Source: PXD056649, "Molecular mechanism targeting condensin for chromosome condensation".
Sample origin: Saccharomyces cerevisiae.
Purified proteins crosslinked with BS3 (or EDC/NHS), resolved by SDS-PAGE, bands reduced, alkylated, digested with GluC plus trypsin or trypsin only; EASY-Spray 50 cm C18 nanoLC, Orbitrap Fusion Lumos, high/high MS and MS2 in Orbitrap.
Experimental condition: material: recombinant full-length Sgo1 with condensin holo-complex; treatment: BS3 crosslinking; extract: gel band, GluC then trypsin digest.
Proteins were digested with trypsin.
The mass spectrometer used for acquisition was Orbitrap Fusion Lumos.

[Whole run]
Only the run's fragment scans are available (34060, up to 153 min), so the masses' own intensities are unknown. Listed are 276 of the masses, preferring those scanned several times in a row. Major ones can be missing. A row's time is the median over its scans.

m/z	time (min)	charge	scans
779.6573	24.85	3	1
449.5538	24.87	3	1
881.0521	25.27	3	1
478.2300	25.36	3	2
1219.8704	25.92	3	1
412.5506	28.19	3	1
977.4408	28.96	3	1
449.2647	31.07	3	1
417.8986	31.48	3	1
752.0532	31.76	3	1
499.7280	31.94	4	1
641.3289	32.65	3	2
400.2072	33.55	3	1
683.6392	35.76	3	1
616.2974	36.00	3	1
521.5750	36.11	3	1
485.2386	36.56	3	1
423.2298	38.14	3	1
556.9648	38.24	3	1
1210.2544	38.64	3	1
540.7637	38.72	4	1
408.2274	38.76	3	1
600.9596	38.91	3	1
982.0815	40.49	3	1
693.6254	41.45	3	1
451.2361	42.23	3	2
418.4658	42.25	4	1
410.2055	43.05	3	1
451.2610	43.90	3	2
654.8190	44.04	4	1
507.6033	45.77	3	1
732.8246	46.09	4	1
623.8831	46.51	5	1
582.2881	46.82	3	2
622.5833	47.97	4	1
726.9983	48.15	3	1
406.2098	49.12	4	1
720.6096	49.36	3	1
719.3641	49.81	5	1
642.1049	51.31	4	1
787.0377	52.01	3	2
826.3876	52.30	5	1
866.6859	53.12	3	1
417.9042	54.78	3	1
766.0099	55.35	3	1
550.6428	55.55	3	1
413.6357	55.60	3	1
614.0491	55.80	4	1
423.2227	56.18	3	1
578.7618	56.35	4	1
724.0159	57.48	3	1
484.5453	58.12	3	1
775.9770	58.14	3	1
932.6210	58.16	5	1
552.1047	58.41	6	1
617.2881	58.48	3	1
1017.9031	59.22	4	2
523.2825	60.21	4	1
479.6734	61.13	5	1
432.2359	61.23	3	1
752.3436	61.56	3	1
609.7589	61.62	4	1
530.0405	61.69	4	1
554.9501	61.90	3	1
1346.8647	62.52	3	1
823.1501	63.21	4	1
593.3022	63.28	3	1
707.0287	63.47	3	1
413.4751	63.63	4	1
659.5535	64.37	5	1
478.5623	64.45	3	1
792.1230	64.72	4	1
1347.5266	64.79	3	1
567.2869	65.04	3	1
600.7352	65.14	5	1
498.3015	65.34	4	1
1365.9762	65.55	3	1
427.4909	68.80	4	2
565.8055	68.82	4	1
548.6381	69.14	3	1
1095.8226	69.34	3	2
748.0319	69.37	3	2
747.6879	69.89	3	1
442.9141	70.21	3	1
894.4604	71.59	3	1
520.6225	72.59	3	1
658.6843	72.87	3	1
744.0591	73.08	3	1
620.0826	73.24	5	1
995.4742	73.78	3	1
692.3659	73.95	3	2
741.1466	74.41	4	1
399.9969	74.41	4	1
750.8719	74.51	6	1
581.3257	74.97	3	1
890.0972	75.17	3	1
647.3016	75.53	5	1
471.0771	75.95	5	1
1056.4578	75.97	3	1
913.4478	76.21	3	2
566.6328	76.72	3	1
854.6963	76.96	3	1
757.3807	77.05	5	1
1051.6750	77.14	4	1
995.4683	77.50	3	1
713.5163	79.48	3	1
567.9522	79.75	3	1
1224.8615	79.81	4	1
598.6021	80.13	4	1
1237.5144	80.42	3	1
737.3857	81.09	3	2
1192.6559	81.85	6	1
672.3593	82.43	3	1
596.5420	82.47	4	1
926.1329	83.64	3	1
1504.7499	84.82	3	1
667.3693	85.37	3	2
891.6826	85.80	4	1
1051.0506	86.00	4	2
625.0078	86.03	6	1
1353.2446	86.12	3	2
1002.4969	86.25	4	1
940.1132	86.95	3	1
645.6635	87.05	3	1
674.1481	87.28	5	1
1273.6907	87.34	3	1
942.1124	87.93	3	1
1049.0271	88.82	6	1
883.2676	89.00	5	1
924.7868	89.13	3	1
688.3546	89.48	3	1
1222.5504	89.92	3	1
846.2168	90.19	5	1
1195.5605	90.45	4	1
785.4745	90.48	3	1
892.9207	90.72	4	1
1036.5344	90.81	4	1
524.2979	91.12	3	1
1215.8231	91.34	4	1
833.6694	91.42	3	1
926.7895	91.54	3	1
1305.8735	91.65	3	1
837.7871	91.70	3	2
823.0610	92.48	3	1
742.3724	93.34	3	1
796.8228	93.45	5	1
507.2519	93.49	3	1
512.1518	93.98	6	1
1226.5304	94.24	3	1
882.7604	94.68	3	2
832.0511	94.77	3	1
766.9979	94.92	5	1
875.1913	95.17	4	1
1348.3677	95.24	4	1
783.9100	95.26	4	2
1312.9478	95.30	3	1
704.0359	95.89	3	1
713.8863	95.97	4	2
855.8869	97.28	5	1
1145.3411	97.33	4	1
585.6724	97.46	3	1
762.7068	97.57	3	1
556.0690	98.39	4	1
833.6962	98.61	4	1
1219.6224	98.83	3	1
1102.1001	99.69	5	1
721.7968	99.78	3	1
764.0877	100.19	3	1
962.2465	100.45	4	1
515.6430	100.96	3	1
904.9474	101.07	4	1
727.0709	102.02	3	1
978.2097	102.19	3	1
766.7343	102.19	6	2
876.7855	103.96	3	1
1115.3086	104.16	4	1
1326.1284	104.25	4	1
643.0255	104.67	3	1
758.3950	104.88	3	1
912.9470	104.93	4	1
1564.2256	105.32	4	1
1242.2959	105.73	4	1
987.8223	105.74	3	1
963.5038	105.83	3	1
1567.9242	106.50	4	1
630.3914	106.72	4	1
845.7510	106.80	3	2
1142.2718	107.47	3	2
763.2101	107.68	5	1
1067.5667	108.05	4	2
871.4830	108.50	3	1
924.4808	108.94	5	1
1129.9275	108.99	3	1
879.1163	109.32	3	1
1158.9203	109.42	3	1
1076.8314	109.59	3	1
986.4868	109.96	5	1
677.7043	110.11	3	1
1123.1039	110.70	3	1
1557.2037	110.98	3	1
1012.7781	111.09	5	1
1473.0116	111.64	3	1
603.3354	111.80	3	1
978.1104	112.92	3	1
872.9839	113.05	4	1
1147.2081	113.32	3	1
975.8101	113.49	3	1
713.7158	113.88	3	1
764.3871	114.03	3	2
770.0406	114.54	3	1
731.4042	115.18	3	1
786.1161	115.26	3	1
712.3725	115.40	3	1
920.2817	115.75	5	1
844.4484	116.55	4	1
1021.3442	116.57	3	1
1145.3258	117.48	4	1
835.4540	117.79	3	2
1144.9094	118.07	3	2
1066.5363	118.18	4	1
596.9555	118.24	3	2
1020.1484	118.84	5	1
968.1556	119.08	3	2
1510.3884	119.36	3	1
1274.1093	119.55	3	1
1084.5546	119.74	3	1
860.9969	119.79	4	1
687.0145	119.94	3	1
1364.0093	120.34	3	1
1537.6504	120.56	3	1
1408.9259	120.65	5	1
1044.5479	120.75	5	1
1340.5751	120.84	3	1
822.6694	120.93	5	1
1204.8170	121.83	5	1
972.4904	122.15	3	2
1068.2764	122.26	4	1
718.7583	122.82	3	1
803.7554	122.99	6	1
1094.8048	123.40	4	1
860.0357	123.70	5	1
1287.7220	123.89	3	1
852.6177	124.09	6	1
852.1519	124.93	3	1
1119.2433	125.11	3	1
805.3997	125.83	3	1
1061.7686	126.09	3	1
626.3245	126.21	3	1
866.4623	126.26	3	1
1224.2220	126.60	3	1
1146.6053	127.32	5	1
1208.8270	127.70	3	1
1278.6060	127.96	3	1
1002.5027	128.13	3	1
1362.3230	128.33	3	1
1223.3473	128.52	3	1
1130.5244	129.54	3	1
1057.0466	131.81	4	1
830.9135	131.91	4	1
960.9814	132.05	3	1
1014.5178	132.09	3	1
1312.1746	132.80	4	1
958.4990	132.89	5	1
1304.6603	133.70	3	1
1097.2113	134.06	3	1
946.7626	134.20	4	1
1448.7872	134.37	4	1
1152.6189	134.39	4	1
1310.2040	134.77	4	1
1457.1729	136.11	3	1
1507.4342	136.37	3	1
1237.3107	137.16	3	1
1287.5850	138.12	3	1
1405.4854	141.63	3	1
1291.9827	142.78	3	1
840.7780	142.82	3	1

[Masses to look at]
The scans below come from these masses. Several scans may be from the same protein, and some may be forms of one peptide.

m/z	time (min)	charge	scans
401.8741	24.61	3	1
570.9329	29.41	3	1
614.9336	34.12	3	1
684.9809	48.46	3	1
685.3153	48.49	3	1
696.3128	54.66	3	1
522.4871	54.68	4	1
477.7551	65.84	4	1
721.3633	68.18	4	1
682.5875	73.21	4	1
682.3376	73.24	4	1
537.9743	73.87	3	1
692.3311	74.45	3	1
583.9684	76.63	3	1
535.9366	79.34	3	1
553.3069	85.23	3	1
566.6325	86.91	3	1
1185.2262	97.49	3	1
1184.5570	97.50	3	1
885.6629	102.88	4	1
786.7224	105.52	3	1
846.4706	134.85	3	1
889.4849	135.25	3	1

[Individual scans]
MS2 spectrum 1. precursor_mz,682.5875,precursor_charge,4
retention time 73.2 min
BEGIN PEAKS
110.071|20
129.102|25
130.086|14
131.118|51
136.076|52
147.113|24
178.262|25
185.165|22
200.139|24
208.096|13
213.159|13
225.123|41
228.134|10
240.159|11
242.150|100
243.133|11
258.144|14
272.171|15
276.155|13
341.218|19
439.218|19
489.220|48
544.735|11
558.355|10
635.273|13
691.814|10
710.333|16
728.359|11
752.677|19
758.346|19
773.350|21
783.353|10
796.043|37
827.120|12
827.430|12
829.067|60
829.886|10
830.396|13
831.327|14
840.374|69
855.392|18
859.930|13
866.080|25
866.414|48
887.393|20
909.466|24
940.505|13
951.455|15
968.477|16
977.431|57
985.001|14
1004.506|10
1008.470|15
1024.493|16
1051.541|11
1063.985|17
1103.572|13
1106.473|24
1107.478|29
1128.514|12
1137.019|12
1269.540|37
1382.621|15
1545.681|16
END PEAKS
Sequences that fit:
#1 LQVLEQNKDIYLYEHGSQEYEK via the M+1 peak (0.98)
From: Uncharacterized RNA-binding protein YGR250C (YGR250C, P53316)
Labelled peaks:
  110.071 immonium H
  129.102 y(1)-H2O
  130.086 y(1)-NH3
  136.076 immonium Y
  147.113 y(1)
  185.165 internal VL-CO
  200.139 internal QV-CO
  213.159 internal VL
  225.123 b(2)-NH3
  228.134 internal QV
  242.150 b(2)
  243.133 internal LE
  258.144 y(2)-H2O
  276.155 y(2)
  341.218 b(3)
  439.218 y(3)
  489.220 y(8)++
  544.735 y(9)-H2O++
  635.273 y(10)++
  691.814 y(11)++
  758.346 y(18)+++
  773.350 y(12)++
  783.353 y(6)
  796.043 y(19)+++
  829.067 y(20)+++
  829.886 y(13)++
  840.374 y(7)
  887.393 y(14)++
  951.455 y(15)++
  977.431 y(8)
  1008.470 y(16)++
  1051.541 b(9)-NH3
  1063.985 y(17)-NH3++
  1106.473 y(9)
  1107.478 y(9) isotope
  1128.514 y(18)-NH3++
  1137.019 y(18)++
  1269.540 y(10)
  1382.621 y(11)
  1545.681 y(12)

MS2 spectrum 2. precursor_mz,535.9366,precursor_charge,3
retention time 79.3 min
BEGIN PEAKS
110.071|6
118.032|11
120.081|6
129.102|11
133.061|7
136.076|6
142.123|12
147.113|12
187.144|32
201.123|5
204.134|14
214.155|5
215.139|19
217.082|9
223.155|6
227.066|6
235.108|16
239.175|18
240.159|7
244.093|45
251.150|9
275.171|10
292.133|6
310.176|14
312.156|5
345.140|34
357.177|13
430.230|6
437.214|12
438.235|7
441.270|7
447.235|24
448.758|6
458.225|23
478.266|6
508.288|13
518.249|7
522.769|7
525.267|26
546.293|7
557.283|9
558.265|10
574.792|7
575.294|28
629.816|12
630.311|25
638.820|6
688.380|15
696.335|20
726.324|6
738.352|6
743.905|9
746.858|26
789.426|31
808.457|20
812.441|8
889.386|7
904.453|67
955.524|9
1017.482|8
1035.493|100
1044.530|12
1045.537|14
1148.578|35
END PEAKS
Sequences that fit:
#1 ITDQIMDTIQHYK (0.99)
From: Uncharacterized RNA-binding protein YGR250C (YGR250C, P53316)
Labelled peaks:
  110.071 immonium H
  129.102 y(1)-H2O
  136.076 immonium Y
  147.113 y(1)
  187.144 a(2)
  215.139 b(2)
  217.082 internal TD
  244.093 internal DQ
  310.176 y(2)
  312.156 b(3)-H2O
  345.140 internal TDQ
  357.177 internal DQI
  430.230 a(4)
  447.235 y(3)
  458.225 b(4)
  518.249 y(8)++
  557.283 y(4)-H2O
  558.265 y(4)-NH3
  574.792 y(9)++
  575.294 y(4)
  629.816 y(10)-H2O++
  630.311 y(10)-NH3++
  638.820 y(10)++
  688.380 y(5)
  696.335 y(11)++
  738.352 y(12)-NH3++
  746.858 y(12)++
  789.426 y(6)
  904.453 y(7)
  1017.482 y(8)-H2O
  1035.493 y(8)
  1148.578 y(9)

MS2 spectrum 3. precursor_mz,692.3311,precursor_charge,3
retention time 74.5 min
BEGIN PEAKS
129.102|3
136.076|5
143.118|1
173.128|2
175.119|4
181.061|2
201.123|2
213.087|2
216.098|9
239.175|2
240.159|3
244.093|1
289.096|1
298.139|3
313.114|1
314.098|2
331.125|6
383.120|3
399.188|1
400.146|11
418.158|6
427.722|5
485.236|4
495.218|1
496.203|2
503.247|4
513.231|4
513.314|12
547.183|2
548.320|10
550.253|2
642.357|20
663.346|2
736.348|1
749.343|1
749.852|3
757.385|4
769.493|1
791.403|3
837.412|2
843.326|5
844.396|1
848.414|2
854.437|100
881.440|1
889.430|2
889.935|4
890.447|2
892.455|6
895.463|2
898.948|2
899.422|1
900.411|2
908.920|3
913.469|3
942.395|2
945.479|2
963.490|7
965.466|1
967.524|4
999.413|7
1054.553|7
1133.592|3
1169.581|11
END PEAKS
Sequences that fit:
#1 C(cam)HLNSC(cam)AVGIATQDPYLR (0.99)
From: Glutamate synthase [NADH] (GLT1, Q12680)
Labelled peaks:
  136.076 immonium Y
  175.119 y(1)
  548.320 y(4)
  663.346 y(5)
  791.403 y(6)
  843.326 b(7)
  892.455 y(7)
  942.395 b(8)
  945.479 y(8)-H2O
  963.490 y(8)
  999.413 b(9)
  1133.592 y(10)

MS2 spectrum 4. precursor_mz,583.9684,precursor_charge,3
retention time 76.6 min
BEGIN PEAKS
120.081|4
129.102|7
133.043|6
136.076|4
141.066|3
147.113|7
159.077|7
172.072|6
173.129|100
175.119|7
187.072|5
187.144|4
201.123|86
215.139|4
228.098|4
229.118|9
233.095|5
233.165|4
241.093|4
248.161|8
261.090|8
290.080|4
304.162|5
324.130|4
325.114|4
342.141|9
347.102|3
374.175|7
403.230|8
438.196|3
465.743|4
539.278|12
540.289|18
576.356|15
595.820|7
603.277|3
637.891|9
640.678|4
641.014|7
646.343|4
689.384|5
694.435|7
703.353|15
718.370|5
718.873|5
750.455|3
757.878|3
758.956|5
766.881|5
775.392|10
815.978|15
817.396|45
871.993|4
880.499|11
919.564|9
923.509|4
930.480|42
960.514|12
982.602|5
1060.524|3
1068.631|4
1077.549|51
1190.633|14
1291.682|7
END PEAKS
Sequences that fit:
#1 TVNGSTLFINYHVER (0.99)
From: Uncharacterized RNA-binding protein YGR250C (YGR250C, P53316)
Labelled peaks:
  120.081 immonium F
  136.076 immonium Y
  172.072 internal NG
  173.129 a(2)
  175.119 y(1)
  187.144 internal TL-CO
  201.123 b(2)
  215.139 internal TL
  229.118 internal VE
  304.162 y(2)
  403.230 y(3)
  465.743 y(7)++
  539.278 y(8)++
  540.289 y(4)
  595.820 y(9)++
  646.343 y(10)++
  703.353 y(5)
  718.370 y(12)++
  718.873 y(12)++ isotope
  766.881 y(13)-NH3++
  775.392 y(13)++
  817.396 y(6)
  930.480 y(7)
  1060.524 y(8)-NH3
  1077.549 y(8)
  1190.633 y(9)
  1291.682 y(10)

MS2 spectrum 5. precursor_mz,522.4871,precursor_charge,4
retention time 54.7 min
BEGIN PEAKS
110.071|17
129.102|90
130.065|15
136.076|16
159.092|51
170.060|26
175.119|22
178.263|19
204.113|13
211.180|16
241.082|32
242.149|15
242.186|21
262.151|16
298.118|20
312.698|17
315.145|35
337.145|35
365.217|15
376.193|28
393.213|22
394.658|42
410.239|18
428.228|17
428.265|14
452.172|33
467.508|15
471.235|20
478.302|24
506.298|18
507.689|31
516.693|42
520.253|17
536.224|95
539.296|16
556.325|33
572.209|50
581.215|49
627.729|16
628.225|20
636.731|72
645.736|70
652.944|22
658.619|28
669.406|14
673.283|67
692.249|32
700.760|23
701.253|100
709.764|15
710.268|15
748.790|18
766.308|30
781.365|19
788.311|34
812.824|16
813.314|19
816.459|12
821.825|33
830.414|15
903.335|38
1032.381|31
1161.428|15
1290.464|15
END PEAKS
Sequences that fit:
#1 IKWQLQEEEDDHC(cam)NSR (0.99)
From: Uncharacterized RNA-binding protein YGR250C (YGR250C, P53316)
Labelled peaks:
  110.071 immonium H
  159.092 immonium W
  175.119 y(1)
  242.149 internal QL
  242.186 b(2)
  262.151 y(2)
  315.145 internal WQ
  337.145 y(5)++
  376.193 y(3)
  394.658 y(6)++
  428.228 internal WQL
  428.265 b(3)
  452.172 y(7)++
  507.689 y(8)-H2O++
  516.693 y(8)++
  536.224 y(4)
  539.296 b(4)-NH3
  556.325 b(4)
  572.209 y(9)-H2O++
  581.215 y(9)++
  636.731 y(10)-H2O++
  645.736 y(10)++
  658.619 y(15)+++
  669.406 b(5)
  673.283 y(5)
  700.760 y(11)-H2O++
  701.253 y(11)-NH3++
  709.764 y(11)++
  710.268 y(11)++ isotope
  766.308 y(12)++
  788.311 y(6)
  821.825 y(13)-NH3++
  903.335 y(7)
  1032.381 y(8)
  1161.428 y(9)
  1290.464 y(10)

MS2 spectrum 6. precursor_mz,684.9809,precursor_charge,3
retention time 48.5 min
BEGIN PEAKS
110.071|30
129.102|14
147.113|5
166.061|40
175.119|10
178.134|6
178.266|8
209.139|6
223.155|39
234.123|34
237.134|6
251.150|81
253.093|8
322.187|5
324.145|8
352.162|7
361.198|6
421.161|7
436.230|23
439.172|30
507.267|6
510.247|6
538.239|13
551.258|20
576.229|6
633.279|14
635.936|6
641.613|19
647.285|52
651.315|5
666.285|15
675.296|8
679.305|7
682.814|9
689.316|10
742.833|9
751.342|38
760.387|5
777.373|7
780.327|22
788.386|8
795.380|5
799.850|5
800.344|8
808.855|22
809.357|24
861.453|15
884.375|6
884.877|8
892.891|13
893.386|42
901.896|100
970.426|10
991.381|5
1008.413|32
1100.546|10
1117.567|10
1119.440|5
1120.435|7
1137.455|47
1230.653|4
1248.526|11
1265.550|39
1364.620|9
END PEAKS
Sequences that fit:
#1 IHWDHVKENNNDDNFR (0.99)
From: Uncharacterized RNA-binding protein YGR250C (YGR250C, P53316)
Labelled peaks:
  110.071 immonium H
  175.119 y(1)
  209.139 internal HV-CO
  223.155 a(2)
  237.134 internal HV
  251.150 b(2)
  253.093 internal DH
  322.187 y(2)
  324.145 internal HW
  352.162 internal DHV
  436.230 y(3)
  439.172 y(7)-NH3++
  538.239 internal WDHV
  551.258 y(4)
  576.229 internal HWDH
  633.279 y(10)++
  647.285 y(15)+++
  666.285 y(5)
  679.305 prec-NH3+++
  682.814 y(11)++
  689.316 b(5)
  742.833 b(12)-H2O++
  751.342 y(12)++
  760.387 a(6)
  780.327 y(6)
  788.386 b(6)
  799.850 y(13)-H2O++
  800.344 b(13)-H2O++
  808.855 y(13)++
  809.357 b(13)++
  892.891 y(14)-H2O++
  893.386 y(14)-NH3++
  901.896 y(14)++
  970.426 y(15)++
  991.381 y(8)-NH3
  1008.413 y(8)
  1119.440 y(9)-H2O
  1120.435 y(9)-NH3
  1137.455 y(9)
  1248.526 y(10)-NH3
  1265.550 y(10)
  1364.620 y(11)

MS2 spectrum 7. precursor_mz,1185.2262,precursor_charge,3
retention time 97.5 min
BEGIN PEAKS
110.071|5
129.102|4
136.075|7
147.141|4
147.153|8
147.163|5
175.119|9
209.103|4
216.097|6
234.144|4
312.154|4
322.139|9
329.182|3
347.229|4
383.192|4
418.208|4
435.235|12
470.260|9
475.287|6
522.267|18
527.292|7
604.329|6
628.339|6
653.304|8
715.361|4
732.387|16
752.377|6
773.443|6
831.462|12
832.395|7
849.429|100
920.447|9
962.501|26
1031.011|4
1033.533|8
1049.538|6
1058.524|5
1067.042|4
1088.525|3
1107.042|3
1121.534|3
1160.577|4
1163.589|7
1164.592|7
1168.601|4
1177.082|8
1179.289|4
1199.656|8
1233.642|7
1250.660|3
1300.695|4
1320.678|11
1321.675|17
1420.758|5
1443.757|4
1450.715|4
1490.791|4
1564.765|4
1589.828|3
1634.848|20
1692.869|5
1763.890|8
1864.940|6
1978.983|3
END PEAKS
Sequences that fit:
#1 QSLAATNYSSNFSSLNSNTNQGTNSIPVMSPYR via the M+3 peak (0.85)
From: Dual specificity protein kinase YAK1 (YAK1, P14680)
Labelled peaks:
  136.075 immonium Y
  175.119 y(1)
  216.097 b(2)
  312.154 b(3)-NH3
  322.139 internal FSS
  329.182 b(3)
  383.192 b(4)-NH3
  418.208 y(3)-NH3
  435.235 y(3)
  522.267 y(4)
  653.304 y(5)
  752.377 y(6)
  849.429 y(7)
  1049.538 y(9)
  1163.589 y(10)
  1164.592 y(10) isotope

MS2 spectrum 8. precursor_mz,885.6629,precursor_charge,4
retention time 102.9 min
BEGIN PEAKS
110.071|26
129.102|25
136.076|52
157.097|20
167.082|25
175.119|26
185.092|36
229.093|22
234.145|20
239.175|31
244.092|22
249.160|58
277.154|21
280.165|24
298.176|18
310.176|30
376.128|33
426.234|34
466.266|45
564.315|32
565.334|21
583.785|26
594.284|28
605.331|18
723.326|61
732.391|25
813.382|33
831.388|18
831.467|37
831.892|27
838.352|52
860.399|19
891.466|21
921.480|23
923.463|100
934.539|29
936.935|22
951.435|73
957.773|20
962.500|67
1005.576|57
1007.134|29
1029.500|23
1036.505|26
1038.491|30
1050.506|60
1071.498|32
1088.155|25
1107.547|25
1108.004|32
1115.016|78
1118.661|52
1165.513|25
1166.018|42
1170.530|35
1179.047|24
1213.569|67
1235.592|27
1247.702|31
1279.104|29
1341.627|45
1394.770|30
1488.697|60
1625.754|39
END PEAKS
Sequences that fit:
#1 IYDQFGADAVKN(deam)GGGGGGPGGPGAGGFHDPFDIFER via the M+2 peak (0.50)
#2 IYDQFGADAVKNGGGGGGPGGPGAGGFHDPFDIFER via the M+3 peak (0.35)
From: DnaJ-related protein SCJ1 (SCJ1, P25303)
Labelled peaks, assuming the first:
  110.071 immonium H
  136.076 immonium Y
  175.119 y(1)
  229.093 internal GGGG
  244.092 internal GAD
  249.160 a(2)
  277.154 b(2)
  564.315 y(4)
  831.388 y(15)++
  831.892 y(15)++ isotope
  923.463 y(7)
  936.935 y(18)++
  957.773 y(31)+++
  1038.491 y(8)
  1108.004 y(24)++
  1165.513 y(25)++
  1166.018 y(25)++ isotope
  1279.104 y(27)++

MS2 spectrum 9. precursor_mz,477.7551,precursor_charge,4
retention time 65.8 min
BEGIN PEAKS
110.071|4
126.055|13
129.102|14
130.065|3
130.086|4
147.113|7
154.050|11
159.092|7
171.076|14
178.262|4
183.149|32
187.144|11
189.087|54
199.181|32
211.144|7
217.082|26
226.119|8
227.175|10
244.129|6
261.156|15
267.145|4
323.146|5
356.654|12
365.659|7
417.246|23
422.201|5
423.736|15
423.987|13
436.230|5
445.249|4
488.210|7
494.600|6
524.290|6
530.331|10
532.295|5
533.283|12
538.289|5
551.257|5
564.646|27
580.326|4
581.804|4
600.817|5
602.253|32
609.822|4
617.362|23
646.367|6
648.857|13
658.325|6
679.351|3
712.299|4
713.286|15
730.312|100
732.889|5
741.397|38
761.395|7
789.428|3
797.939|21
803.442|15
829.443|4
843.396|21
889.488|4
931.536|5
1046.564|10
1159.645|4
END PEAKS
Sequences that fit:
#1 SEPIGQHIDKWSIGVNK (0.99)
From: Uncharacterized RNA-binding protein YGR250C (YGR250C, P53316)
Labelled peaks:
  110.071 immonium H
  129.102 y(1)-H2O
  130.086 y(1)-NH3
  147.113 y(1)
  159.092 immonium W
  183.149 internal PI-CO
  189.087 a(2)
  211.144 internal PI
  217.082 b(2)
  244.129 y(2)-NH3
  261.156 y(2)
  323.146 internal GQH
  417.246 y(4)
  423.736 y(15)++++
  423.987 y(15)++++ isotope
  436.230 internal IGQH
  494.600 y(13)+++
  530.331 y(5)
  532.295 y(14)+++
  533.283 internal PIGQH
  564.646 y(15)+++
  580.326 y(10)++
  617.362 y(6)
  646.367 internal PIGQHI
  648.857 y(11)++
  732.889 y(13)-NH3++
  741.397 y(13)++
  789.428 y(14)-NH3++
  797.939 y(14)++
  803.442 y(7)
  931.536 y(8)
  1046.564 y(9)
  1159.645 y(10)

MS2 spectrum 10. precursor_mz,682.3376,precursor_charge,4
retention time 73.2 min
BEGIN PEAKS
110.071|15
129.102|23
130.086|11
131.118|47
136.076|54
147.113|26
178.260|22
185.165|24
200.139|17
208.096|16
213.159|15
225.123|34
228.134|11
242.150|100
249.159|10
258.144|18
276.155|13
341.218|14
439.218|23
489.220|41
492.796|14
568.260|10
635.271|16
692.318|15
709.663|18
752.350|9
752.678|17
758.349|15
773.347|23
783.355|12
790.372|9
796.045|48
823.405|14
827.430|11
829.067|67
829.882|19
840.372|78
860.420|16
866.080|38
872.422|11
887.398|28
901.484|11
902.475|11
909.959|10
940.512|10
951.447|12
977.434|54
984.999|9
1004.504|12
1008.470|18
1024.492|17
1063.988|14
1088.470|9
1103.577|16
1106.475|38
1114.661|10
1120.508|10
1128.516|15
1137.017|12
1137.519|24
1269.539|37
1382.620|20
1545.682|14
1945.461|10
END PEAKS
Sequences that fit:
#1 LQVLEQNKDIYLYEHGSQEYEK (0.99)
From: Uncharacterized RNA-binding protein YGR250C (YGR250C, P53316)
Labelled peaks:
  110.071 immonium H
  129.102 y(1)-H2O
  130.086 y(1)-NH3
  136.076 immonium Y
  147.113 y(1)
  185.165 internal VL-CO
  200.139 internal QV-CO
  213.159 internal VL
  225.123 b(2)-NH3
  228.134 internal QV
  242.150 b(2)
  258.144 y(2)-H2O
  276.155 y(2)
  341.218 b(3)
  439.218 y(3)
  489.220 y(8)++
  568.260 y(4)
  635.271 y(10)++
  758.349 y(18)+++
  773.347 y(12)++
  783.355 y(6)
  796.045 y(19)+++
  829.067 y(20)+++
  829.882 y(13)++
  840.372 y(7)
  887.398 y(14)++
  951.447 y(15)++
  977.434 y(8)
  1008.470 y(16)++
  1063.988 y(17)-NH3++
  1088.470 y(9)-H2O
  1106.475 y(9)
  1128.516 y(18)-NH3++
  1137.017 y(18)++
  1137.519 y(18)++ isotope
  1269.539 y(10)
  1382.620 y(11)
  1545.682 y(12)

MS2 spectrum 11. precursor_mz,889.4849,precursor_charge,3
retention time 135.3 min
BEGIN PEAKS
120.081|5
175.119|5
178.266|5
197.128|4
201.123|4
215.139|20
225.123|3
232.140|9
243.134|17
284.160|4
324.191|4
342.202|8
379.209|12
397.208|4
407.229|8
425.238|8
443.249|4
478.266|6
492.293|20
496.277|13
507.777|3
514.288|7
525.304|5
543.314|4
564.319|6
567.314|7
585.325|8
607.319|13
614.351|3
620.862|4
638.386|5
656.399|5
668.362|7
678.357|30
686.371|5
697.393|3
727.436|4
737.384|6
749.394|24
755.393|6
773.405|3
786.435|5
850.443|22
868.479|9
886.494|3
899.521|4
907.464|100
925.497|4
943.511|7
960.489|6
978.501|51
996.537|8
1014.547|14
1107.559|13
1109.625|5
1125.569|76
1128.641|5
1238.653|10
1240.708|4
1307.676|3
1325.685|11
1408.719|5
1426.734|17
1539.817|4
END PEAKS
Sequences that fit:
#1 EIVTAATSLGALITSIFAGTAADIFGR (0.99)
From: Myo-inositol transporter 1 (ITR1, P30605)
Labelled peaks:
  120.081 immonium F
  175.119 y(1)
  201.123 internal VT
  215.139 a(2)
  225.123 b(2)-H2O
  232.140 y(2)
  243.134 b(2)
  324.191 b(3)-H2O
  342.202 b(3)
  379.209 y(3)
  425.238 b(4)-H2O
  443.249 b(4)
  492.293 y(4)
  496.277 b(5)-H2O
  514.288 b(5)
  567.314 b(6)-H2O
  585.325 b(6)
  607.319 y(5)
  668.362 b(7)-H2O
  678.357 y(6)
  686.371 b(7)
  749.394 y(7)
  755.393 b(8)-H2O
  773.405 b(8)
  850.443 y(8)
  868.479 b(9)-H2O
  886.494 b(9)
  907.464 y(9)
  925.497 b(10)-H2O
  943.511 b(10)
  960.489 y(10)-H2O
  978.501 y(10)
  996.537 b(11)-H2O
  1014.547 b(11)
  1107.559 y(11)-H2O
  1109.625 b(12)-H2O
  1125.569 y(11)
  1238.653 y(12)
  1240.708 b(13)
  1307.676 y(13)-H2O
  1325.685 y(13)
  1408.719 y(14)-H2O
  1426.734 y(14)
  1539.817 y(15)

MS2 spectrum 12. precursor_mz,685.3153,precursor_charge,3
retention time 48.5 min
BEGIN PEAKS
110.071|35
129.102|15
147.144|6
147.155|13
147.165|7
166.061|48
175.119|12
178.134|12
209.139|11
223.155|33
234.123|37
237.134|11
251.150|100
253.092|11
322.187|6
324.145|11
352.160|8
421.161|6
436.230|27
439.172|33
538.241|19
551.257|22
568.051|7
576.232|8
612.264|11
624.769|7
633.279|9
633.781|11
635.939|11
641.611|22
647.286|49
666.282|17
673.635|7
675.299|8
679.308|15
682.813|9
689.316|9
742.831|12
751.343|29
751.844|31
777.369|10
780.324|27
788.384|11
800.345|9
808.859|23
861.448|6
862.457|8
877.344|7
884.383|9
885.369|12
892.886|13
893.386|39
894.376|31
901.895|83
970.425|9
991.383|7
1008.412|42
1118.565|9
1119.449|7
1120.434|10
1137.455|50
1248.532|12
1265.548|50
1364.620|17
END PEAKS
Sequences that fit:
#1 IHWDHVKENNNDDNFR via the M+1 peak (0.99)
From: Uncharacterized RNA-binding protein YGR250C (YGR250C, P53316)
Labelled peaks:
  110.071 immonium H
  175.119 y(1)
  209.139 internal HV-CO
  223.155 a(2)
  237.134 internal HV
  251.150 b(2)
  253.092 internal DH
  322.187 y(2)
  324.145 internal HW
  352.160 internal DHV
  436.230 y(3)
  439.172 y(7)-NH3++
  538.241 internal WDHV
  551.257 y(4)
  576.232 internal HWDH
  624.769 y(10)-NH3++
  633.279 y(10)++
  633.781 y(10)++ isotope
  647.286 y(15)+++
  666.282 y(5)
  679.308 prec-NH3+++
  682.813 y(11)++
  689.316 b(5)
  742.831 b(12)-H2O++
  751.343 y(12)++
  751.844 b(12)++
  780.324 y(6)
  788.384 b(6)
  800.345 b(13)-H2O++
  808.859 y(13)++
  877.344 y(7)-NH3
  892.886 y(14)-H2O++
  893.386 y(14)-NH3++
  894.376 y(7)
  901.895 y(14)++
  970.425 y(15)++
  991.383 y(8)-NH3
  1008.412 y(8)
  1119.449 y(9)-H2O
  1120.434 y(9)-NH3
  1137.455 y(9)
  1248.532 y(10)-NH3
  1265.548 y(10)
  1364.620 y(11)

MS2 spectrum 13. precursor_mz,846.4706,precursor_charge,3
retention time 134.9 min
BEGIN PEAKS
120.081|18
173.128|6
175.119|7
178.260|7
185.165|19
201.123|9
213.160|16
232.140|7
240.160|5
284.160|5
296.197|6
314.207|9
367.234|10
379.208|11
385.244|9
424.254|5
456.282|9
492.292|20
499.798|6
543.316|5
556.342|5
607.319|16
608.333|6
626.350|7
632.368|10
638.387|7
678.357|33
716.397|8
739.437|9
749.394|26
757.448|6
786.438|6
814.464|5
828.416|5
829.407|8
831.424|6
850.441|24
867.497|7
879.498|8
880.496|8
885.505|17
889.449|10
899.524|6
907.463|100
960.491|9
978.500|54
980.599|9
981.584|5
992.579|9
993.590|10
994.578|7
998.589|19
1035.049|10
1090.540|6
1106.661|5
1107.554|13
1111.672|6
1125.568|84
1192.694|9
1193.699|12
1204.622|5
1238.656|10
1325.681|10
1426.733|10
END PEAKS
Against scan 11, this peptide measures about 129.04 Da lighter. Shared peaks include scan 11's y(7), y(8), y(9), y(10), y(11), y(12), y(13) and y(14). Shifted by that mass: scan 11's b(3) to 213.160 (b(2) here), b(4) to 314.207 (b(3) here), b(5) to 385.244 (b(4) here), b(6) to 456.282 (b(5) here), b(9) to 757.448 (b(8) here).
Sequences that fit:
#1 IVTAATSLGALITSIFAGTAADIFGR (0.99)
From: Myo-inositol transporter 1 (ITR1, P30605)
Labelled peaks:
  120.081 immonium F
  173.128 internal VT-CO
  175.119 y(1)
  185.165 a(2)
  201.123 internal VT
  213.160 b(2)
  232.140 y(2)
  296.197 b(3)-H2O
  314.207 b(3)
  367.234 b(4)-H2O
  379.208 y(3)
  385.244 b(4)
  456.282 b(5)
  492.292 y(4)
  607.319 y(5)
  626.350 b(7)-H2O
  678.357 y(6)
  739.437 b(8)-H2O
  749.394 y(7)
  757.448 b(8)
  814.464 b(9)
  850.441 y(8)
  867.497 b(10)-H2O
  885.505 b(10)
  889.449 y(9)-H2O
  907.463 y(9)
  960.491 y(10)-H2O
  978.500 y(10)
  998.589 b(11)
  1107.554 y(11)-H2O
  1111.672 b(12)
  1125.568 y(11)
  1238.656 y(12)
  1325.681 y(13)
  1426.733 y(14)

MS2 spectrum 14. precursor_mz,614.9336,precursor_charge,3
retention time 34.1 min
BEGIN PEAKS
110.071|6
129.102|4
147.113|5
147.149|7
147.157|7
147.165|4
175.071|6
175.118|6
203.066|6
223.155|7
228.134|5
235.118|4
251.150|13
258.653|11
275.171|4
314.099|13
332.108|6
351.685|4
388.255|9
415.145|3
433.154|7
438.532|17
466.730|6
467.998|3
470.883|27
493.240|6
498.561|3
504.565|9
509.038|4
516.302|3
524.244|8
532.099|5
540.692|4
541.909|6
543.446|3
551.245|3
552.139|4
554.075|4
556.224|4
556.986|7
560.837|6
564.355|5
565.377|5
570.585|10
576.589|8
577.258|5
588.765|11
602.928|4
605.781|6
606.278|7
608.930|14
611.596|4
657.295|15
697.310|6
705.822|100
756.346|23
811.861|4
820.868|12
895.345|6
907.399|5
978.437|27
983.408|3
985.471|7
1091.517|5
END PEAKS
Sequences that fit:
#1 DSETPHEDTEADANRR (0.99)
From: Protein HBT1 (HBT1, Q07653)
Labelled peaks:
  110.071 immonium H
  175.071 a(2)
  175.118 y(1)
  203.066 b(2)
  235.118 internal PH
  258.653 y(4)++
  314.099 b(3)-H2O
  332.108 b(3)
  351.685 y(6)++
  415.145 b(4)-H2O
  433.154 b(4)
  466.730 y(8)++
  504.565 y(13)+++
  516.302 y(4)
  524.244 y(9)++
  576.589 y(15)+++
  588.765 y(10)++
  608.930 prec-H2O+++
  657.295 y(11)++
  697.310 y(12)-NH3++
  705.822 y(12)++
  756.346 y(13)++
  811.861 y(14)-H2O++
  820.868 y(14)++

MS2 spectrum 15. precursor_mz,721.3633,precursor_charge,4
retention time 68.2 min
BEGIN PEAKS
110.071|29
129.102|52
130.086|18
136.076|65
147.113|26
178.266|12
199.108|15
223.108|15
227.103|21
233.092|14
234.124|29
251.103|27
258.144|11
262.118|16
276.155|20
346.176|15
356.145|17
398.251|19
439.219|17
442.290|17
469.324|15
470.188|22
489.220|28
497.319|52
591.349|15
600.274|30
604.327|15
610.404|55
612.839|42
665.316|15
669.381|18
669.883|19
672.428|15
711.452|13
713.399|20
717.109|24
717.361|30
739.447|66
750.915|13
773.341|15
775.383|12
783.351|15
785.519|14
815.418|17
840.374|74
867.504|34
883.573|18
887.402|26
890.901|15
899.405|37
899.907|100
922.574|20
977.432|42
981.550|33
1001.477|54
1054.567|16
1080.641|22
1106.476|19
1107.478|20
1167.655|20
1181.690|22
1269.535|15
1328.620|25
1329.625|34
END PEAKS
Compared with scan 10, the neutral mass is about 156.10 Da heavier. The peaks in common include scan 10's y(6), y(7), y(8), y(8)++, y(9), y(10), y(12)++ and y(14)++. Moved by the same mass: scan 10's b(2) to 398.251 (b(3) here), b(3) to 497.319 (b(4) here).
Sequences that fit:
#1 RLQVLEQNKDIYLYEHGSQEYEK (0.99)
From: Uncharacterized RNA-binding protein YGR250C (YGR250C, P53316)
Labelled peaks:
  110.071 immonium H
  129.102 y(1)-H2O
  130.086 y(1)-NH3
  136.076 immonium Y
  147.113 y(1)
  258.144 y(2)-H2O
  276.155 y(2)
  398.251 b(3)
  439.219 y(3)
  469.324 a(4)
  489.220 y(8)++
  497.319 b(4)
  604.327 b(10)-NH3++
  610.404 b(5)
  612.839 b(10)++
  669.381 b(11)++
  669.883 b(11)++ isotope
  711.452 a(6)
  717.109 prec-NH3++++
  717.361 prec-NH3++++ isotope
  739.447 b(6)
  750.915 b(12)++
  773.341 y(12)++
  783.351 y(6)
  815.418 b(20)+++
  840.374 y(7)
  867.504 b(7)
  887.402 y(14)++
  977.432 y(8)
  981.550 b(8)
  1106.476 y(9)
  1107.478 y(9) isotope
  1269.535 y(10)

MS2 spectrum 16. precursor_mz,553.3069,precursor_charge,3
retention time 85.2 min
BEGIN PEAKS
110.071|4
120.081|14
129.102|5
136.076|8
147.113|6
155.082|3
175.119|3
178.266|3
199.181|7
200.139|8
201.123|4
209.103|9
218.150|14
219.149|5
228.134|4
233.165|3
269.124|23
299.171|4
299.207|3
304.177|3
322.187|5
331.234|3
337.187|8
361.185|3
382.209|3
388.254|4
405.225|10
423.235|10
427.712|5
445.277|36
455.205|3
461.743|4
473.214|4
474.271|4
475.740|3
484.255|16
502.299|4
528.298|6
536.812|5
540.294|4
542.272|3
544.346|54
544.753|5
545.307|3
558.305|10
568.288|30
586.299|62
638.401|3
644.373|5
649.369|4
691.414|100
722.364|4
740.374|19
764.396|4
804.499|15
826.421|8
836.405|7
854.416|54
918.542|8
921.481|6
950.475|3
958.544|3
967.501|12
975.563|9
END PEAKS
Sequences that fit:
#1 HALTYPGNIFVGGIAK (0.99)
From: Uncharacterized RNA-binding protein YGR250C (YGR250C, P53316)
Labelled peaks:
  110.071 immonium H
  120.081 immonium F
  129.102 y(1)-H2O
  136.076 immonium Y
  147.113 y(1)
  155.082 internal PG
  200.139 y(2)-H2O
  201.123 y(2)-NH3
  209.103 b(2)
  218.150 y(2)
  228.134 internal NI
  269.124 internal PGN
  299.171 internal GGIA
  304.177 b(3)-H2O
  322.187 b(3)
  331.234 y(3)
  361.185 internal FVGG
  382.209 internal PGNI
  388.254 y(4)
  405.225 b(4)-H2O
  423.235 b(4)
  427.712 b(8)++
  445.277 y(5)
  474.271 internal NIFV
  475.740 b(9)-NH3++
  484.255 b(9)++
  528.298 y(11)-NH3++
  536.812 y(11)++
  544.346 y(6)
  558.305 a(5)
  568.288 b(5)-H2O
  586.299 b(5)
  691.414 y(7)
  722.364 b(7)-H2O
  740.374 b(7)
  804.499 y(8)
  826.421 a(8)
  836.405 b(8)-H2O
  854.416 b(8)
  918.542 y(9)
  950.475 b(9)-NH3
  958.544 y(10)-NH3
  967.501 b(9)
  975.563 y(10)

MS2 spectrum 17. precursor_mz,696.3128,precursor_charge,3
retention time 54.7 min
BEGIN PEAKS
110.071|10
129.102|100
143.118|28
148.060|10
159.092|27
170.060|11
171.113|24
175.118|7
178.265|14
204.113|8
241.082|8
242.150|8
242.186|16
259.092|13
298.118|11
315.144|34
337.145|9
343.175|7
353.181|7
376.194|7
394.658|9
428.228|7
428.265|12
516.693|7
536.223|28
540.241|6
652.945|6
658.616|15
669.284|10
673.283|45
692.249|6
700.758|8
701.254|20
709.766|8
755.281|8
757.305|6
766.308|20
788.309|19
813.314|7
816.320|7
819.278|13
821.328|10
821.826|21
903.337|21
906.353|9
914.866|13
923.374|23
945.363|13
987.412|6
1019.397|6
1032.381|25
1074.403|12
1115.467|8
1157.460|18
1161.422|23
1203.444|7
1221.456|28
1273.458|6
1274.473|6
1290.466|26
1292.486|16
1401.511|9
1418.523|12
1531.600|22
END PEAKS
Same neutral mass as scan 5, at another charge and at about the same time. The peaks in common include scan 5's y(7), y(8), y(8)++, y(9), y(10), y(11)++, y(12)++ and y(15)+++.
Sequences that fit:
#1 IKWQLQEEEDDHC(cam)NSR (0.99)
From: Uncharacterized RNA-binding protein YGR250C (YGR250C, P53316)
Labelled peaks:
  110.071 immonium H
  159.092 immonium W
  175.118 y(1)
  241.082 internal EE-H2O
  242.150 internal QL
  242.186 b(2)
  259.092 internal EE
  315.144 internal WQ
  337.145 y(5)++
  376.194 y(3)
  394.658 y(6)++
  428.228 internal WQL
  428.265 b(3)
  516.693 y(8)++
  536.223 y(4)
  658.616 y(15)+++
  673.283 y(5)
  700.758 y(11)-H2O++
  701.254 y(11)-NH3++
  709.766 y(11)++
  757.305 y(12)-H2O++
  766.308 y(12)++
  788.309 y(6)
  821.328 y(13)-H2O++
  821.826 y(13)-NH3++
  903.337 y(7)
  914.866 y(14)-NH3++
  923.374 y(14)++
  1032.381 y(8)
  1161.422 y(9)
  1290.466 y(10)
  1418.523 y(11)
  1531.600 y(12)

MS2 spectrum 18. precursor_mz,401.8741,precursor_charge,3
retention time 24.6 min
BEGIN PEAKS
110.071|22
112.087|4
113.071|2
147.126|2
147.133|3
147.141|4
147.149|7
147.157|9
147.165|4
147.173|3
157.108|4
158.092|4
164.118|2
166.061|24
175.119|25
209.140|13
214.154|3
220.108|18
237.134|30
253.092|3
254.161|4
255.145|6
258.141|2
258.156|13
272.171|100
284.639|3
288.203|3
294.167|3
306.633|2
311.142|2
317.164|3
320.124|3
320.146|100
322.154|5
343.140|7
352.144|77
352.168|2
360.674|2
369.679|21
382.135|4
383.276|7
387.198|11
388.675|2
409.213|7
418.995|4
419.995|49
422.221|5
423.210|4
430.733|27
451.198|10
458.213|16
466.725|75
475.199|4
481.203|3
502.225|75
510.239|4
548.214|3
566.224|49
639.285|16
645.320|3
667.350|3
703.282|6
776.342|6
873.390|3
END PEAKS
Sequences that fit:
#1 RHETHRDPR (0.99)
From: Glutamate synthase [NADH] (GLT1, Q12680)
Labelled peaks:
  110.071 immonium H
  112.087 immonium R-NH3
  157.108 y(1)-H2O
  158.092 y(1)-NH3
  175.119 y(1)
  254.161 y(2)-H2O
  255.145 y(2)-NH3
  272.171 y(2)
  294.167 b(2)
  322.154 b(5)-H2O++
  387.198 y(3)
  409.213 b(6)++
  423.210 b(3)
  458.213 b(7)-NH3++
  466.725 b(7)++
  510.239 internal THRD

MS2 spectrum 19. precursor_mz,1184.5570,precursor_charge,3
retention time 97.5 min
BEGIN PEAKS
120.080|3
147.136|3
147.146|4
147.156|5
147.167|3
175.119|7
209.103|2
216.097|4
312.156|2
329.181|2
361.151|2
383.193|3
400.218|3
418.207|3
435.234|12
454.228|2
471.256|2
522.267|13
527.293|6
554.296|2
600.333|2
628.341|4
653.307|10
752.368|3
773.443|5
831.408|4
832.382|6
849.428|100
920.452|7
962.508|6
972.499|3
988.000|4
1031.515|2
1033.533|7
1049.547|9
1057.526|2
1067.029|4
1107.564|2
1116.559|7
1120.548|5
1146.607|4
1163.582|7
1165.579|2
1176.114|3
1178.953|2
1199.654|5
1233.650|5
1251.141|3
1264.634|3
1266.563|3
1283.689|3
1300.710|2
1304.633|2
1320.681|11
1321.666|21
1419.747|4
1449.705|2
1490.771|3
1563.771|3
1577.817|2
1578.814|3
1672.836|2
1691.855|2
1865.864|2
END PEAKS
Sequences that fit:
#1 QSLAATNYSSNFSSLNSNTNQGTNSIPVMSPYR via the M+1 peak (0.98)
From: Dual specificity protein kinase YAK1 (YAK1, P14680)
Labelled peaks:
  120.080 immonium F
  175.119 y(1)
  216.097 b(2)
  312.156 b(3)-NH3
  329.181 b(3)
  383.193 b(4)-NH3
  400.218 b(4)
  418.207 y(3)-NH3
  435.234 y(3)
  454.228 b(5)-NH3
  471.256 b(5)
  522.267 y(4)
  554.296 b(6)-H2O
  653.307 y(5)
  752.368 y(6)
  831.408 b(8)-H2O
  832.382 b(8)-NH3
  849.428 y(7)
  962.508 y(8)
  1049.547 y(9)
  1163.582 y(10)
  1264.634 y(11)
  1266.563 b(12)-H2O
  1304.633 y(12)-NH3
  1321.666 y(12)
  1449.705 y(13)
  1563.771 y(14)
  1865.864 y(17)

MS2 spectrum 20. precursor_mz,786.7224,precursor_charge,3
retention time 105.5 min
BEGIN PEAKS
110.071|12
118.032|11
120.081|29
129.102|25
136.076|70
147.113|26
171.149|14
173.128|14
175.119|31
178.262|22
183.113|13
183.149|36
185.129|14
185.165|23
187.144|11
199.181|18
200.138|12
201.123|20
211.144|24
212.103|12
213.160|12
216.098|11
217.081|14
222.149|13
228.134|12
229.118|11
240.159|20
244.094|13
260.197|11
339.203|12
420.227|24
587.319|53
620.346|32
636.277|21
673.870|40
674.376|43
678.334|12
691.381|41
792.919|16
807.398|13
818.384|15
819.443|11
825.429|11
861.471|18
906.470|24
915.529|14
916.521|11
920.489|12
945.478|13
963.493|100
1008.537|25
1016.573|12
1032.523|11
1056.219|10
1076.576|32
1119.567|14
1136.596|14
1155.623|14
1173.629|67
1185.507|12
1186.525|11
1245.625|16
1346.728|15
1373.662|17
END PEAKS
Sequences that fit:
#1 GEPNGYGFISYPLGSQASLC(cam)IK (0.90)
From: Uncharacterized RNA-binding protein YGR250C (YGR250C, P53316)
Labelled peaks:
  120.081 immonium F
  129.102 y(1)-H2O
  136.076 immonium Y
  147.113 y(1)
  173.128 internal IS-CO
  183.113 internal IS-H2O
  183.149 internal PL-CO
  201.123 internal IS
  211.144 internal PL
  212.103 internal PN
  216.098 internal SQ
  260.197 y(2)
  420.227 y(3)
  587.319 y(11)++
  620.346 y(5)
  636.277 internal PNGYGF
  691.381 y(6)
  819.443 y(7)
  906.470 y(8)
  945.478 y(9)-H2O
  963.493 y(9)
  1076.576 y(10)
  1155.623 y(11)-H2O
  1173.629 y(11)

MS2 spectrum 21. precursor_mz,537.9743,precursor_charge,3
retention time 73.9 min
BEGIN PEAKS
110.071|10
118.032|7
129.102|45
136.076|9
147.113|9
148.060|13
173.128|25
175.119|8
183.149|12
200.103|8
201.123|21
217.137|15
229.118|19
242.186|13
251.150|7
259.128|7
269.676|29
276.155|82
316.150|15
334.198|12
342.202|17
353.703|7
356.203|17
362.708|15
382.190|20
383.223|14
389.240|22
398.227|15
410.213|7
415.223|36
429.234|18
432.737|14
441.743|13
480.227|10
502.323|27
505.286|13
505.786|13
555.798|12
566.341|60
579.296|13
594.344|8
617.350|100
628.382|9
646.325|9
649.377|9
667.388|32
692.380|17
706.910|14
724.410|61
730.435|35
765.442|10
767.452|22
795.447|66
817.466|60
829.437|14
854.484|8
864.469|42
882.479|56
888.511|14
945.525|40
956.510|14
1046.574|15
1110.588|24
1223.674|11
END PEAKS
Sequences that fit:
#1 AQRPITGASLDLIKE (0.99)
From: Large ribosomal subunit protein eL24B (RPL24B, P24000) (or a close relative)
Labelled peaks:
  148.060 y(1)
  173.128 internal SL-CO
  200.103 b(2)
  201.123 internal SL
  229.118 internal LD
  242.186 internal IK
  259.128 y(2)-NH3
  276.155 y(2)
  316.150 internal SLD
  334.198 b(6)++
  342.202 internal LDL
  353.703 b(7)-H2O++
  356.203 b(3)
  362.708 b(7)++
  389.240 y(3)
  398.227 b(8)++
  429.234 internal SLDL
  432.737 b(9)-H2O++
  441.743 b(9)++
  502.323 y(4)
  555.798 b(11)++
  566.341 b(5)
  617.350 y(5)
  649.377 b(6)-H2O
  667.388 b(6)
  706.910 y(13)++
  724.410 b(7)
  730.435 y(6)
  767.452 a(8)
  795.447 b(8)
  817.466 y(7)
  854.484 a(9)
  864.469 b(9)-H2O
  882.479 b(9)
  888.511 y(8)
  945.525 y(9)
  1046.574 y(10)
  1110.588 b(11)
  1223.674 b(12)

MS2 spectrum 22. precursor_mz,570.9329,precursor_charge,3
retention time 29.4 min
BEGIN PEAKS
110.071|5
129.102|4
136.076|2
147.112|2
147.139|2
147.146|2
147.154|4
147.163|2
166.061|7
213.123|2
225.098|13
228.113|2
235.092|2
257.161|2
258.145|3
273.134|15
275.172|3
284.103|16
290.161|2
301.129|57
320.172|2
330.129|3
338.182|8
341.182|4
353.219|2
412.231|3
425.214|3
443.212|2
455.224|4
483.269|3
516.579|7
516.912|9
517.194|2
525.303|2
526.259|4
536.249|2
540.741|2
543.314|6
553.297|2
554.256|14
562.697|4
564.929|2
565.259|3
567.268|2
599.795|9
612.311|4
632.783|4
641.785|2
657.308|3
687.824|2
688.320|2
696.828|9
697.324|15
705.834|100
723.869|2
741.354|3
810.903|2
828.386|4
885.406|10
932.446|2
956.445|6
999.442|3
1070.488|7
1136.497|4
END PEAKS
Sequences that fit:
#1 YHPDKNAGSEEAHQK (0.99)
From: DnaJ-related protein SCJ1 (SCJ1, P25303)
Labelled peaks:
  110.071 immonium H
  129.102 y(1)-H2O
  136.076 immonium Y
  147.112 y(1)
  257.161 y(2)-H2O
  258.145 y(2)-NH3
  273.134 a(2)
  275.172 y(2)
  301.129 b(2)
  330.129 internal EEA
  341.182 internal PDK
  412.231 y(3)
  443.212 y(8)++
  455.224 internal PDKN
  483.269 y(4)
  516.579 y(14)+++
  516.912 y(14)+++ isotope
  526.259 internal PDKNA
  564.929 prec-H2O+++
  565.259 prec-NH3+++
  599.795 y(11)++
  612.311 y(5)
  657.308 y(12)++
  696.828 y(13)-H2O++
  697.324 y(13)-NH3++
  705.834 y(13)++
  741.354 y(6)
  828.386 y(7)
  885.406 y(8)
  956.445 y(9)
  1070.488 y(10)

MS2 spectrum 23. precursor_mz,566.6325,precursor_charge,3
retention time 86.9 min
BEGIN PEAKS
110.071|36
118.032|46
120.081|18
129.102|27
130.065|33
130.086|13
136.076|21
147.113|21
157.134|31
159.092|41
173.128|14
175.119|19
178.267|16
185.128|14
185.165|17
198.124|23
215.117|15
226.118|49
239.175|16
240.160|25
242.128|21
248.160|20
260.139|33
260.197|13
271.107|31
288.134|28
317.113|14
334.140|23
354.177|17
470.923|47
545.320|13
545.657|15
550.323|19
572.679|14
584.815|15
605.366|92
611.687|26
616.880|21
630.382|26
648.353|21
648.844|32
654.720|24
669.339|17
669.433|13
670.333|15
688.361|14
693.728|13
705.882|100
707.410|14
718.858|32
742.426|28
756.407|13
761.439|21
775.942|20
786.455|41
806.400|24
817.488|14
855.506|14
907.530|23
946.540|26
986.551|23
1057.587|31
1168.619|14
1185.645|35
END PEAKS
Sequences that fit:
#1 WTPQQAMLHPFITK (0.99)
From: Dual specificity protein kinase YAK1 (YAK1, P14680)
Labelled peaks:
  110.071 immonium H
  120.081 immonium F
  129.102 y(1)-H2O
  130.086 y(1)-NH3
  147.113 y(1)
  159.092 immonium W
  198.124 internal PQ-CO
  226.118 internal PQ
  248.160 y(2)
  260.139 a(2)
  288.134 b(2)
  354.177 internal PQQ
  470.923 y(12)+++
  584.815 y(10)-NH3++
  605.366 y(5)
  648.353 y(11)-H2O++
  648.844 y(11)-NH3++
  669.339 internal PQQAML
  705.882 y(12)++
  742.426 y(6)
  756.407 y(13)++
  855.506 y(7)
  986.551 y(8)
  1057.587 y(9)
  1168.619 y(10)-NH3
  1185.645 y(10)

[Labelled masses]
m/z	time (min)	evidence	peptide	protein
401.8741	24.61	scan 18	RHETHRDPR	GLT1
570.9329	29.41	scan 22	YHPDKNAGSEEAHQK	SCJ1
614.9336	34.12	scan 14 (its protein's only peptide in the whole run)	DSETPHEDTEADANRR	HBT1 (rests on one peptide)
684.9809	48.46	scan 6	IHWDHVKENNNDDNFR	YGR250C
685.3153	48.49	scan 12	IHWDHVKENNNDDNFR via the M+1 peak	YGR250C
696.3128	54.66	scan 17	IKWQLQEEEDDHC(cam)NSR	YGR250C
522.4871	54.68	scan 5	IKWQLQEEEDDHC(cam)NSR	YGR250C
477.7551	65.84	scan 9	SEPIGQHIDKWSIGVNK	YGR250C
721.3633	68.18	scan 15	RLQVLEQNKDIYLYEHGSQEYEK	YGR250C
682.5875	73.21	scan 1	LQVLEQNKDIYLYEHGSQEYEK via the M+1 peak	YGR250C
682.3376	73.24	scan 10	LQVLEQNKDIYLYEHGSQEYEK	YGR250C
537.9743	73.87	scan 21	AQRPITGASLDLIKE	RPL24B (or a close relative)
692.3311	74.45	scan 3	C(cam)HLNSC(cam)AVGIATQDPYLR	GLT1
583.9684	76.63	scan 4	TVNGSTLFINYHVER	YGR250C
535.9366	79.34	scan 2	ITDQIMDTIQHYK	YGR250C
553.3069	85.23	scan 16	HALTYPGNIFVGGIAK	YGR250C
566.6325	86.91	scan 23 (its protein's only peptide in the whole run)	WTPQQAMLHPFITK	YAK1 (rests on one peptide)
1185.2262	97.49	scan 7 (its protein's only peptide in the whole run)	QSLAATNYSSNFSSLNSNTNQGTNSIPVMSPYR via the M+3 peak	YAK1 (rests on one peptide)
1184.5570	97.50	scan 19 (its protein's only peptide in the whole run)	QSLAATNYSSNFSSLNSNTNQGTNSIPVMSPYR via the M+1 peak	YAK1 (rests on one peptide)
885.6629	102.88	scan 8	IYDQFGADAVKN(deam)GGGGGGPGGPGAGGFHDPFDIFER via the M+2 peak (uncertain)	SCJ1
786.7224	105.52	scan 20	GEPNGYGFISYPLGSQASLC(cam)IK	YGR250C
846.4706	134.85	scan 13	IVTAATSLGALITSIFAGTAADIFGR	ITR1
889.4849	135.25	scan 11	EIVTAATSLGALITSIFAGTAADIFGR	ITR1

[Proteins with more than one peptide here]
- Scans 1, 2, 4, 5, 6, 9, 10, 12, 15, 16, 17 and 20: 9 peptides of Uncharacterized RNA-binding protein YGR250C (YGR250C, P53316). These scans cover residues 62-90, 110-132, 172-204, 233-254, 260-274 and 280-295 of its 781 residues.
- Scans 3 and 18: 2 peptides of Glutamate synthase [NADH] (GLT1, Q12680). These scans cover residues 1191-1208 and 1650-1658 of its 2145 residues.
- Scans 7, 19 and 23: 2 peptides of Dual specificity protein kinase YAK1 (YAK1, P14680). These scans cover residues 205-237 and 693-706 of its 807 residues.
- Scans 8 and 22: 2 peptides of DnaJ-related protein SCJ1 (SCJ1, P25303). These scans cover residues 50-64 and 83-118 of its 377 residues.
- Scans 11 and 13: 2 peptides of Myo-inositol transporter 1 (ITR1, P30605). These scans cover residues 129-155 of its 584 residues.